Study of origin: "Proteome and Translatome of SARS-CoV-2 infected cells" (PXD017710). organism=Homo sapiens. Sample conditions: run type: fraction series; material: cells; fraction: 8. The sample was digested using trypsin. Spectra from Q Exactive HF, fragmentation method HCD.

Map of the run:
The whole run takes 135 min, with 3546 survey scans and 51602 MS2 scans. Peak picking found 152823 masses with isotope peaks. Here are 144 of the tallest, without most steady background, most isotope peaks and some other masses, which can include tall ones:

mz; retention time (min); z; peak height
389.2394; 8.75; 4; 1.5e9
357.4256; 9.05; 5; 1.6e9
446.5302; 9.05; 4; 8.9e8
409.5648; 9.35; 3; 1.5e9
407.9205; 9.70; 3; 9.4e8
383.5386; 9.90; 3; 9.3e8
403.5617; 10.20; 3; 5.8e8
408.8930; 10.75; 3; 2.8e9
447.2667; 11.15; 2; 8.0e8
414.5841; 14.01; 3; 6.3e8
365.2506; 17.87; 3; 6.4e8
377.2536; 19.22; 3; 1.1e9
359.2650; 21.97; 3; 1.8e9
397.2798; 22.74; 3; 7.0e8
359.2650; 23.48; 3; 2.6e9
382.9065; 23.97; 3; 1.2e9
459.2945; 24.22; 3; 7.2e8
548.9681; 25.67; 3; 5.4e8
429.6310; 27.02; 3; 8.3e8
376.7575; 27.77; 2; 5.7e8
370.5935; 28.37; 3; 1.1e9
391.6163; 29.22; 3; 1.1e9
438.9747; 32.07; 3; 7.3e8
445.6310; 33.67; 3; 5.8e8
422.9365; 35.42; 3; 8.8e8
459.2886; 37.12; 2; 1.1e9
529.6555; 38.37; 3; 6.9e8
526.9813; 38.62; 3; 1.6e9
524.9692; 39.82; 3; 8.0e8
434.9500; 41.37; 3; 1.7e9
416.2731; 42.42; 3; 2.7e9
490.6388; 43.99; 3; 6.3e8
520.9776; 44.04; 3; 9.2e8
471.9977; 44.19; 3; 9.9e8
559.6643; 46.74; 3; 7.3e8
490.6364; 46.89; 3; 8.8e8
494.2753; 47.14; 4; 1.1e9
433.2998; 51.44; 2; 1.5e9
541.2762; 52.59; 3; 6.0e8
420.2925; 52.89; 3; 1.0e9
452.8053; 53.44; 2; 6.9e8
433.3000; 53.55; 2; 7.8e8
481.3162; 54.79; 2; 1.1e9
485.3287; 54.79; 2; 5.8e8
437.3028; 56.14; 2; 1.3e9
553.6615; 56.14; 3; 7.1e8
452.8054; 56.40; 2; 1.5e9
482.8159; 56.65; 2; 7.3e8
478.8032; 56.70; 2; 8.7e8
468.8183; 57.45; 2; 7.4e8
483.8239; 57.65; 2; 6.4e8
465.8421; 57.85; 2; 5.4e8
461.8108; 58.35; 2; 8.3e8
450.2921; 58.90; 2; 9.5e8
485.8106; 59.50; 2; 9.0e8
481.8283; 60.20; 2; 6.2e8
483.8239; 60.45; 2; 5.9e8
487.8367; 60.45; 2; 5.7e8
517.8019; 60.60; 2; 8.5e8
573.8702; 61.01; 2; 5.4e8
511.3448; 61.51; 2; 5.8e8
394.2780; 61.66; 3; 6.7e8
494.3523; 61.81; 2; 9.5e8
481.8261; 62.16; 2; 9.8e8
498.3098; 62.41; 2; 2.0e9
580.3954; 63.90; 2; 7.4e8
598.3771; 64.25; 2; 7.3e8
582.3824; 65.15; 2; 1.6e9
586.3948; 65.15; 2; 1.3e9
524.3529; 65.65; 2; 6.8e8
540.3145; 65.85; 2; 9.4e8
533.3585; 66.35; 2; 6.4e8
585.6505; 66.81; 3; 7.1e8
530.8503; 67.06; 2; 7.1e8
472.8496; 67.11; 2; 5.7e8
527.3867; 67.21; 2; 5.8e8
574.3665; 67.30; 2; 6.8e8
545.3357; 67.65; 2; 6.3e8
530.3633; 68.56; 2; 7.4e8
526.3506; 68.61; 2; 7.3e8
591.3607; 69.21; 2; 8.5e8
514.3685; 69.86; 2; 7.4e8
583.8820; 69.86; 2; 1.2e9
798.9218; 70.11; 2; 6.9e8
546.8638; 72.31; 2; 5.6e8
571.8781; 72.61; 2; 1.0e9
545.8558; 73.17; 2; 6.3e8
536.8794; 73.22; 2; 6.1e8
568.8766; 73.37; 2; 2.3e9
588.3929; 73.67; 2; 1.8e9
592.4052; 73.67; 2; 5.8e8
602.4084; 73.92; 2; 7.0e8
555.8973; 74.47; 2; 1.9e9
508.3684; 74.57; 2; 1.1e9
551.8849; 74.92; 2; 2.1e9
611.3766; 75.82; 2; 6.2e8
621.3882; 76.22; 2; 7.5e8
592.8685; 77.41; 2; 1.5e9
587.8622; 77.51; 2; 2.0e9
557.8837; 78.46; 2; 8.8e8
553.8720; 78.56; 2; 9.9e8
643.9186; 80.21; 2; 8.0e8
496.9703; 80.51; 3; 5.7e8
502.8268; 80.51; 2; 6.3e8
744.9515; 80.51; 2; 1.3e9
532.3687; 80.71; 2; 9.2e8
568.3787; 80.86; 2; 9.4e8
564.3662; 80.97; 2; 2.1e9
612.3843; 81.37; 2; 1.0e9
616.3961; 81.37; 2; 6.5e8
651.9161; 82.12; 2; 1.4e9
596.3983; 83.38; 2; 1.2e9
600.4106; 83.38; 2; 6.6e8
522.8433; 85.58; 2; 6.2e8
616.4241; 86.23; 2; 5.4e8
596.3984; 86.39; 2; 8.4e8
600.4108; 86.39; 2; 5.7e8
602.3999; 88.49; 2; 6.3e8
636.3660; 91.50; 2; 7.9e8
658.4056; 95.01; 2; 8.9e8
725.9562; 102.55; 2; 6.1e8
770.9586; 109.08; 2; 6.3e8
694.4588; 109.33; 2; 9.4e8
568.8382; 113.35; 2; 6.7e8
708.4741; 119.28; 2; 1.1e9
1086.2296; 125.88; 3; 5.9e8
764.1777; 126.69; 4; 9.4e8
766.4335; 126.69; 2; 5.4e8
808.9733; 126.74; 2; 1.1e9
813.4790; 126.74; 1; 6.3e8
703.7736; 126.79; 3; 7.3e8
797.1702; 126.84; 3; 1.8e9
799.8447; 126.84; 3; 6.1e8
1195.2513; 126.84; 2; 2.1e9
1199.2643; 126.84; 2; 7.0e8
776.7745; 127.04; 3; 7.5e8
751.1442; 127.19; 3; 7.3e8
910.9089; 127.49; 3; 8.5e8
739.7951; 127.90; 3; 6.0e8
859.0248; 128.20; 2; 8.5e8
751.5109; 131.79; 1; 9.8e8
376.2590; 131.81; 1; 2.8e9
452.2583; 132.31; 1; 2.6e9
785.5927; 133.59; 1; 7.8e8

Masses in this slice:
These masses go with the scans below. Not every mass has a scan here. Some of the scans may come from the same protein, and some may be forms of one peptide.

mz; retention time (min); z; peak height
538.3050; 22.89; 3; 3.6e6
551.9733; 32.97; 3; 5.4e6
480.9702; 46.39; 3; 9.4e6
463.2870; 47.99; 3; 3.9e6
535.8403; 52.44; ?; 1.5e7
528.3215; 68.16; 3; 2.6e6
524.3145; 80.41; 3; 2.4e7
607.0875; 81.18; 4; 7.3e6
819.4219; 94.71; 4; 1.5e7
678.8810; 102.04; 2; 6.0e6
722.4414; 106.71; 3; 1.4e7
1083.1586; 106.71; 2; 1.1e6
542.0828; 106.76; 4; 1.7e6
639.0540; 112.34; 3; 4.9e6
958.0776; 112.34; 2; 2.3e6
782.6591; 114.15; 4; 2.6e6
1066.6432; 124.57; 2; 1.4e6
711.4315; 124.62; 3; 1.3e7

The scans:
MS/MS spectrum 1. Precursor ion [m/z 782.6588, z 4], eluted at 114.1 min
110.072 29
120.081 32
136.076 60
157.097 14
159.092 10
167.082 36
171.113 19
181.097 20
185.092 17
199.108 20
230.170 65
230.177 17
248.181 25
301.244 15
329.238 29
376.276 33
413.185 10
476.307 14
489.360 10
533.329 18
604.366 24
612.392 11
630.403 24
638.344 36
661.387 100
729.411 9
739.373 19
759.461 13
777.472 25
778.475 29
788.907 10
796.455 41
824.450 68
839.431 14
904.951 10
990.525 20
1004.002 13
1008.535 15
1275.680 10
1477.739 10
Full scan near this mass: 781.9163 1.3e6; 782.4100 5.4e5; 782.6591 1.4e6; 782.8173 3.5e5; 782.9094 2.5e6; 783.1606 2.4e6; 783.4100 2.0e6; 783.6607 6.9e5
Leading candidate: [TMT6plex]-VFGAGYPSLPTMTVSDWYEQHRK[TMT6plex] (prob. 99%)
From: Immunoglobulin-binding protein 1 (IGBP1, P78318)
Fragment annotation: y1 = 376.276, y7 = 1275.680, y7^2+ = 638.344, y9 = 1477.739, y9^2+ = 739.373, y10^2+ = 788.907, y11^2+ = 839.431, y12^2+ = 904.951, y14^2+ = 1004.002, b1 = 329.238, b2 = 476.307, b3 = 533.329, b4 = 604.366, b5 = 661.387, b6 = 824.450, b8 = 1008.535, b8-18 = 990.525, a1 = 301.244, a6 = 796.455, PS-28 internal = 157.097, PS-18 internal = 167.082, PT-28 internal = 171.113, PT-18 internal = 181.097, PS internal = 185.092, PT internal = 199.108, Imm-H = 110.072, Imm-F = 120.081, Imm-Y = 136.076, Imm-W = 159.092, intact tag = 230.170

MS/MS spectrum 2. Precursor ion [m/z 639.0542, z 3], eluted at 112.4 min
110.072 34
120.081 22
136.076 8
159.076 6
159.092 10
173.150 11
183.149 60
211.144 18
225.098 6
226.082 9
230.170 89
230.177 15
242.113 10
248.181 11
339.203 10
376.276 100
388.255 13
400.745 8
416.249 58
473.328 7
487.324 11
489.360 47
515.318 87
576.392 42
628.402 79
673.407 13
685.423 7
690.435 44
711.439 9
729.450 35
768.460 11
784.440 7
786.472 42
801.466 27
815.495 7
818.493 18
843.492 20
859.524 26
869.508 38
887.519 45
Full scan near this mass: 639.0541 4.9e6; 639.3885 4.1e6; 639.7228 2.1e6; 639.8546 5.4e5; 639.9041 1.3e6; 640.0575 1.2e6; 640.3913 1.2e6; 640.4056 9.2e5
Leading candidate: [TMT6plex]-WVLTGTPIQNSLK[TMT6plex] (prob. 99%)
From: Helicase-like transcription factor (HLTF, Q14527)
Fragment annotation: y1 = 376.276, y2 = 489.360, y3 = 576.392, y4 = 690.435, y5 = 818.493, b1 = 416.249, b2 = 515.318, b3 = 628.402, b4 = 729.450, b5 = 786.472, b6 = 887.519, y4-17 = 673.407, y5-17 = 801.466, y5-18^2+ = 400.745, b4-18 = 711.439, b5-18 = 768.460, b6-18 = 869.508, a1 = 388.255, a2 = 487.324, a6 = 859.524, TG internal = 159.076, PI-28 internal = 183.149, PI internal = 211.144, PIQ internal = 339.203, Imm-W = 159.092, intact tag = 230.170

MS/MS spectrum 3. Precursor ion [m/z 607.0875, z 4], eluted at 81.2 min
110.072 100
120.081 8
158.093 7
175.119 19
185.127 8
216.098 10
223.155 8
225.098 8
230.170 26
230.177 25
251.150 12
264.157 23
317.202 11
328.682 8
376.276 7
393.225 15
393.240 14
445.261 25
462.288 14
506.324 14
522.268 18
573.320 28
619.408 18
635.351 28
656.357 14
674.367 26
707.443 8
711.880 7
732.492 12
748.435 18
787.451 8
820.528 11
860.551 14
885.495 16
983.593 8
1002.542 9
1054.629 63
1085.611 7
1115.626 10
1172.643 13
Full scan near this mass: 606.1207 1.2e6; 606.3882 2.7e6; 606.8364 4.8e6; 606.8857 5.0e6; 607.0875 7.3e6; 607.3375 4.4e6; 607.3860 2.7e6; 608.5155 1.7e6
Leading candidate: [TMT6plex]-SQQTISQLHSTVHLIEFAR with an M+1 precursor (prob. 99%)
From: Perilipin-2 (PLIN2, Q99541)
Fragment annotation: y1 = 175.119, y3 = 393.225, y4 = 522.268, y5 = 635.351, y6 = 748.435, y7 = 885.495, y9 = 1085.611, y10 = 1172.643, b1 = 317.202, b2 = 445.261, b3 = 573.320, b4 = 674.367, b5 = 787.451, b7 = 1002.542, b8 = 1115.626, y1-17 = 158.093, b4-18 = 656.357, b11-18^2+ = 711.880, SQ internal = 216.098, LH-28 internal = 223.155, HS internal = 225.098, LH internal = 251.150, Imm-H = 110.072, Imm-F = 120.081, intact tag = 230.170

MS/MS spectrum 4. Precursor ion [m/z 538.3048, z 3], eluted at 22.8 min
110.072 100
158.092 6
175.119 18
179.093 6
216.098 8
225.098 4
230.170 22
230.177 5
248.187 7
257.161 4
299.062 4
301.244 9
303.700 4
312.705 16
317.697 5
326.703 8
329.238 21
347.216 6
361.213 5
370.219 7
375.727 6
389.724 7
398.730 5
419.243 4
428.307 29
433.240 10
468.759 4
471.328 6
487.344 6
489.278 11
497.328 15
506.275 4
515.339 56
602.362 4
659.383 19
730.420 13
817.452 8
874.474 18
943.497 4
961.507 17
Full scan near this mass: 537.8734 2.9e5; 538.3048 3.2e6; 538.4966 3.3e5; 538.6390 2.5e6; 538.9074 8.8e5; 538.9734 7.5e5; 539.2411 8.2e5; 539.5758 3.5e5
Leading candidate: [TMT6plex]-VVSHSGSAGLSQVR (prob. 99%)
From: Nuclear factor related to kappa-B-binding protein (NFRKB, Q6P4R8)
Fragment annotation: y1 = 175.119, y4 = 489.278, y5 = 602.362, y6 = 659.383, y7 = 730.420, y8 = 817.452, y9 = 874.474, y10 = 961.507, b1 = 329.238, b2 = 428.307, b3 = 515.339, b4^2+ = 326.703, b5^2+ = 370.219, b6^2+ = 398.730, b9^2+ = 506.275, y1-17 = 158.092, y2-17 = 257.161, y10-18 = 943.497, b3-18 = 497.328, b4-18^2+ = 317.697, b5-18^2+ = 361.213, b6-18^2+ = 389.724, b7-18^2+ = 433.240, b8-18^2+ = 468.759, a1 = 301.244, a3 = 487.344, SQ internal = 216.098, SH internal = 225.098, Imm-H = 110.072, intact tag = 230.170

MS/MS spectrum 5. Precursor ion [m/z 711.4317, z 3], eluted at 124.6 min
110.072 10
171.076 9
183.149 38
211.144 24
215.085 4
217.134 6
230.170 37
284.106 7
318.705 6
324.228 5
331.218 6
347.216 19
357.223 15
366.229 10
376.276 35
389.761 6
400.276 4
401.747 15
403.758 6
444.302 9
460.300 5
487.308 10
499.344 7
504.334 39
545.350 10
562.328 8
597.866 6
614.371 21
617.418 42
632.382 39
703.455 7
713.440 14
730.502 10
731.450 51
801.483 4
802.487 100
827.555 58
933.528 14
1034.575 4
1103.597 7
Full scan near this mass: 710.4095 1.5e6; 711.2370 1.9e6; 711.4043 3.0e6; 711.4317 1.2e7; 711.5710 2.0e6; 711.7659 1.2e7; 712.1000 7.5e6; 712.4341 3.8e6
Leading candidate: [TMT6plex]-TITSVAMTSALPIIQK[TMT6plex] (prob. 99%)
From: Perilipin-2 (PLIN2, Q99541)
Fragment annotation: y1 = 376.276, y2 = 504.334, y3 = 617.418, y4 = 730.502, y5 = 827.555, b1 = 331.218, b2 = 444.302, b3 = 545.350, b4 = 632.382, b5 = 731.450, b6 = 802.487, b7 = 933.528, b8 = 1034.575, y2-17 = 487.308, b4-18 = 614.371, b5-18 = 713.440, b9-18 = 1103.597, a5 = 703.455, LP-28 internal = 183.149, LP internal = 211.144, LPI internal = 324.228, intact tag = 230.170

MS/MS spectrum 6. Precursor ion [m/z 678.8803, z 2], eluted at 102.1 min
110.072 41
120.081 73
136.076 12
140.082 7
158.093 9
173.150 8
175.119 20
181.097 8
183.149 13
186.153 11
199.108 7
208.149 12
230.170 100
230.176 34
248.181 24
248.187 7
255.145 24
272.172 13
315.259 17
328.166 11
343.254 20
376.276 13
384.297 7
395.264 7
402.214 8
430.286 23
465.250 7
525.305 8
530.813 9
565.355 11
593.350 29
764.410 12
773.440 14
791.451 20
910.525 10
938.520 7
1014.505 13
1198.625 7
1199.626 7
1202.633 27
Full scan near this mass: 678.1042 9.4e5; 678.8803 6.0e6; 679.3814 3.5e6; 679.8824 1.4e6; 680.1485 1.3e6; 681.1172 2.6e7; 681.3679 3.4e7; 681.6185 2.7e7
Leading candidate: [TMT6plex]-LSYPTFFPR (prob. 99%)
From: Helicase-like transcription factor (HLTF, Q14527)
Fragment annotation: y1 = 175.119, y2 = 272.172, y6 = 764.410, y8 = 1014.505, b1 = 343.254, b2 = 430.286, b3 = 593.350, b5 = 791.451, b6 = 938.520, y1-17 = 158.093, y2-17 = 255.145, y3-17 = 402.214, b5-18 = 773.440, a1 = 315.259, a3 = 565.355, a6 = 910.525, PT-18 internal = 181.097, PT internal = 199.108, Imm-F = 120.081, Imm-Y = 136.076, intact tag = 230.170

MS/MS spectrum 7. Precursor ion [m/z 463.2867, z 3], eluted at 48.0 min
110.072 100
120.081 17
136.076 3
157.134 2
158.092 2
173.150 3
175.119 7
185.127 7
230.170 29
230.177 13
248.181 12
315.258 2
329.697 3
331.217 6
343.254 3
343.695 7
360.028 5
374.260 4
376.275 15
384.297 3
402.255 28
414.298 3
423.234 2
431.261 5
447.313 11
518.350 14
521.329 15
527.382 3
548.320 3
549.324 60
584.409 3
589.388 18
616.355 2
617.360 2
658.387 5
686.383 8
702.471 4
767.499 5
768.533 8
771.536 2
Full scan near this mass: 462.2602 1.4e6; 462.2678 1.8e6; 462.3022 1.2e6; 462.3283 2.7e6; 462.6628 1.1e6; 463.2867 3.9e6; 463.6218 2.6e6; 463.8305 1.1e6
Leading candidate: [TMT6plex]-TAFHLAAAK[TMT6plex] (prob. 99%)
From: Ankycorbin (RAI14, Q9P0K7)
Fragment annotation: y1 = 376.275, y2 = 447.313, y3 = 518.350, y4 = 589.388, y5 = 702.471, b1 = 331.217, b2 = 402.255, b3 = 549.324, b4 = 686.383, b4^2+ = 343.695, a2 = 374.260, a3 = 521.329, a4 = 658.387, LA-28 internal = 157.134, LA internal = 185.127, Imm-H = 110.072, Imm-F = 120.081, intact tag = 230.170

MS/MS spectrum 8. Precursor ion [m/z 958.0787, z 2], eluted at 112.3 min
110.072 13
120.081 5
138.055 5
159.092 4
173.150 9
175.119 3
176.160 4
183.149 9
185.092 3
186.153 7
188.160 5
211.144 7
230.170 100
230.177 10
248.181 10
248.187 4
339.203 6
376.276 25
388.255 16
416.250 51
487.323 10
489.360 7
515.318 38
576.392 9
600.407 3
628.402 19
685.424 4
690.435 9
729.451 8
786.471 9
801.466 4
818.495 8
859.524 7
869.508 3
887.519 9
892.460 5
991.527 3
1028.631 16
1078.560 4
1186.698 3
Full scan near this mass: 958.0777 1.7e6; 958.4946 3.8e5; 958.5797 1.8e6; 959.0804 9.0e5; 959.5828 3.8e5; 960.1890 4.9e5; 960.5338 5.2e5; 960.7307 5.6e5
The same neutral mass as scan 2, in a different charge state and at about the same time. The peaks in common include scan 2's b4, b5, b6, y1, y2, y3, y4 and y5.
Leading candidate: [TMT6plex]-WVLTGTPIQNSLK[TMT6plex] (prob. 99%)
From: Helicase-like transcription factor (HLTF, Q14527)
Fragment annotation: y1 = 376.276, y2 = 489.360, y3 = 576.392, y4 = 690.435, y5 = 818.495, y7 = 1028.631, y9 = 1186.698, b1 = 416.250, b2 = 515.318, b3 = 628.402, b4 = 729.451, b5 = 786.471, b6 = 887.519, y5-17 = 801.466, b6-18 = 869.508, a1 = 388.255, a2 = 487.323, a3 = 600.407, a6 = 859.524, PI-28 internal = 183.149, PI internal = 211.144, PIQ internal = 339.203, Imm-W = 159.092, intact tag = 230.170

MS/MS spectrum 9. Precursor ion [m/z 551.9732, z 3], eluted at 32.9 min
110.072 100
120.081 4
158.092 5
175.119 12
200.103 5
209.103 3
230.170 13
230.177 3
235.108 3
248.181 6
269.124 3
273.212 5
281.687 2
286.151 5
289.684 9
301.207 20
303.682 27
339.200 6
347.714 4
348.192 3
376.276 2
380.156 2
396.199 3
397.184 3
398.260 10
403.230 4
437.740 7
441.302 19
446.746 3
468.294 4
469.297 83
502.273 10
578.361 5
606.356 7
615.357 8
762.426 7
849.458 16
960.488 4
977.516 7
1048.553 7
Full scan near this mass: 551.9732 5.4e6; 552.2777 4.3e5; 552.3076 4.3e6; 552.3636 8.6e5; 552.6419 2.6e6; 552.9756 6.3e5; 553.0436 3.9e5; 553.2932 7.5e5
Leading candidate: [TMT6plex]-APAHAQSFLAQQR (prob. 99%)
From: Protein Hook homolog 2 (HOOK2, Q96ED9)
Fragment annotation: y1 = 175.119, y4 = 502.273, y5 = 615.357, y6 = 762.426, y7 = 849.458, y8 = 977.516, y9 = 1048.553, b1 = 301.207, b2 = 398.260, b3 = 469.297, b4 = 606.356, b4^2+ = 303.682, b5^2+ = 339.200, b6^2+ = 403.230, b7^2+ = 446.746, y1-17 = 158.092, y2-17 = 286.151, y8-17 = 960.488, b7-18^2+ = 437.740, a1 = 273.212, a3 = 441.302, a4 = 578.361, AQ internal = 200.103, AH internal = 209.103, SF internal = 235.108, SFL internal = 348.192, Imm-H = 110.072, Imm-F = 120.081, intact tag = 230.170

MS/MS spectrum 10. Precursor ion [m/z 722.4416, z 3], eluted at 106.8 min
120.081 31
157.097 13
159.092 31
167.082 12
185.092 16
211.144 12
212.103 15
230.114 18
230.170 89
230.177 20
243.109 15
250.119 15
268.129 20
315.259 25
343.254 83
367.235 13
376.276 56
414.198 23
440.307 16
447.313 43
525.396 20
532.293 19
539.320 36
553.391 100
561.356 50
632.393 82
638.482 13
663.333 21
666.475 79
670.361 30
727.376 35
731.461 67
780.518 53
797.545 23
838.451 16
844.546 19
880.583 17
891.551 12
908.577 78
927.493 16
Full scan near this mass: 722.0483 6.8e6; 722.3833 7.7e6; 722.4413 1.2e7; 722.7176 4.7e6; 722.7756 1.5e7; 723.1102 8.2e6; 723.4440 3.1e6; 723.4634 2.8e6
Leading candidate: [TMT6plex]-LPILNQPSTQIVANAK[TMT6plex] (prob. 99%)
From: Perilipin-2 (PLIN2, Q99541)
Fragment annotation: y1 = 376.276, y2 = 447.313, y3 = 561.356, y4 = 632.393, y5 = 731.461, y6 = 844.546, b1 = 343.254, b2 = 440.307, b3 = 553.391, b4 = 666.475, b5 = 780.518, b6 = 908.577, b6-17 = 891.551, a1 = 315.259, a3 = 525.396, a4 = 638.482, a6 = 880.583, PS-28 internal = 157.097, PS-18 internal = 167.082, PS internal = 185.092, PI internal = 211.144, TQ-18 internal = 212.103, TQ internal = 230.114, NQ internal = 243.109, QPST internal = 414.198, intact tag = 230.170

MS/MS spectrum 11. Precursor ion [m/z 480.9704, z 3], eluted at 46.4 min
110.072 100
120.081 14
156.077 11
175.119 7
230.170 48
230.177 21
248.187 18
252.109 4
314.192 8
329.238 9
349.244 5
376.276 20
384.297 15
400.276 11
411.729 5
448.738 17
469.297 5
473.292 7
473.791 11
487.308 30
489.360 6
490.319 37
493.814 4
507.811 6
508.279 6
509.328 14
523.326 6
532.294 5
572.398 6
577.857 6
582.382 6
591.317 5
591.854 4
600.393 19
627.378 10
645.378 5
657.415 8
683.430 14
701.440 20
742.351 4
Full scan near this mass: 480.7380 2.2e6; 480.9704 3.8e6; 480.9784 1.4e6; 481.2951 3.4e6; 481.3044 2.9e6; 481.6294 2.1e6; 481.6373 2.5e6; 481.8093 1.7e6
Leading candidate: [TMT6plex]-VASLTLHNK[TMT6plex] (prob. 99%)
From: Ankycorbin (RAI14, Q9P0K7)
Fragment annotation: y1 = 376.276, y2 = 490.319, y3 = 627.378, y3^2+ = 314.192, b1 = 329.238, b2 = 400.276, b3 = 487.308, b4 = 600.393, b5 = 701.440, y2-17 = 473.292, b3-18 = 469.297, b4-18 = 582.382, b5-18 = 683.430, a4 = 572.398, HN internal = 252.109, Imm-H = 110.072, intact tag = 230.170

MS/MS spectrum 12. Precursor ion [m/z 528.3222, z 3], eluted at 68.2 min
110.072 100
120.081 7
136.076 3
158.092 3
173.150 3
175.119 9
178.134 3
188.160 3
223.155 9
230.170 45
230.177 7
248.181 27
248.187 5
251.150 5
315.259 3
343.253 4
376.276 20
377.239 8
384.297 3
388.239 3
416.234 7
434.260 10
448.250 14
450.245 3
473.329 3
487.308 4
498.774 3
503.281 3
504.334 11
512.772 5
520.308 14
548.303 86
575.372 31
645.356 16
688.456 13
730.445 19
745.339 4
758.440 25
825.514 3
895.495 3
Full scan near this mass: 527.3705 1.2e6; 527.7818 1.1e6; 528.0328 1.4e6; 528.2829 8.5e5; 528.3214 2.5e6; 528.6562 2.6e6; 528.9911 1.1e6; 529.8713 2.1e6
Leading candidate: [TMT6plex]-FGNPLHIAQK[TMT6plex] (prob. 99%)
From: Nuclear factor related to kappa-B-binding protein (NFRKB, Q6P4R8)
Fragment annotation: y1 = 376.276, y2 = 504.334, y3 = 575.372, y4 = 688.456, y5 = 825.514, b1 = 377.239, b2 = 434.260, b3 = 548.303, b4 = 645.356, b5 = 758.440, b6 = 895.495, b6^2+ = 448.250, y2-17 = 487.308, a3 = 520.308, a5 = 730.445, LH-28 internal = 223.155, LH internal = 251.150, HIAQ internal = 450.245, Imm-H = 110.072, Imm-F = 120.081, intact tag = 230.170

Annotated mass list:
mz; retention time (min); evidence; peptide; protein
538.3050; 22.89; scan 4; [TMT6plex]-VVSHSGSAGLSQVR; NFRKB
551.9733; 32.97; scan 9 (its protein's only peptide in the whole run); [TMT6plex]-APAHAQSFLAQQR; HOOK2 (rests on one peptide)
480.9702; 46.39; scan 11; [TMT6plex]-VASLTLHNK[TMT6plex]; RAI14
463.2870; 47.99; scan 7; [TMT6plex]-TAFHLAAAK[TMT6plex]; RAI14
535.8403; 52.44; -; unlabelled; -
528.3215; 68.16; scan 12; [TMT6plex]-FGNPLHIAQK[TMT6plex]; NFRKB
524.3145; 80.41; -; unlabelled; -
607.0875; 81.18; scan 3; [TMT6plex]-SQQTISQLHSTVHLIEFAR with an M+1 precursor; PLIN2
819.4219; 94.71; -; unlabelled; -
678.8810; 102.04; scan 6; [TMT6plex]-LSYPTFFPR; HLTF
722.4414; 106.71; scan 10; [TMT6plex]-LPILNQPSTQIVANAK[TMT6plex]; PLIN2
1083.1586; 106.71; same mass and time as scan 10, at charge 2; [TMT6plex]-LPILNQPSTQIVANAK[TMT6plex]; PLIN2
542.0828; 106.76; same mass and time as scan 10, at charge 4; [TMT6plex]-LPILNQPSTQIVANAK[TMT6plex]; PLIN2
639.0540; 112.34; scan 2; [TMT6plex]-WVLTGTPIQNSLK[TMT6plex]; HLTF
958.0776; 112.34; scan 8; [TMT6plex]-WVLTGTPIQNSLK[TMT6plex]; HLTF
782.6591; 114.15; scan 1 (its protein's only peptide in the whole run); [TMT6plex]-VFGAGYPSLPTMTVSDWYEQHRK[TMT6plex]; IGBP1 (rests on one peptide)
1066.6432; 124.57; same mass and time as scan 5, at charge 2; [TMT6plex]-TITSVAMTSALPIIQK[TMT6plex]; PLIN2
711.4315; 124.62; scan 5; [TMT6plex]-TITSVAMTSALPIIQK[TMT6plex]; PLIN2

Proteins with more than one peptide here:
- Scans 2, 6 and 8: 2 peptides of Helicase-like transcription factor (HLTF, Q14527). These scans cover residues 28-36 and 582-594 of its 1009 residues.
- Scans 3, 5 and 10: 3 peptides of Perilipin-2 (PLIN2, Q99541). These scans cover residues 56-71, 94-109 and 246-264 of its 437 residues.
- Scans 4 and 12: 2 peptides of Nuclear factor related to kappa-B-binding protein (NFRKB, Q6P4R8). These scans cover residues 100-109 and 793-806 of its 1299 residues.
- Scans 7 and 11: 2 peptides of Ankycorbin (RAI14, Q9P0K7). These scans cover residues 55-63 and 356-364 of its 980 residues.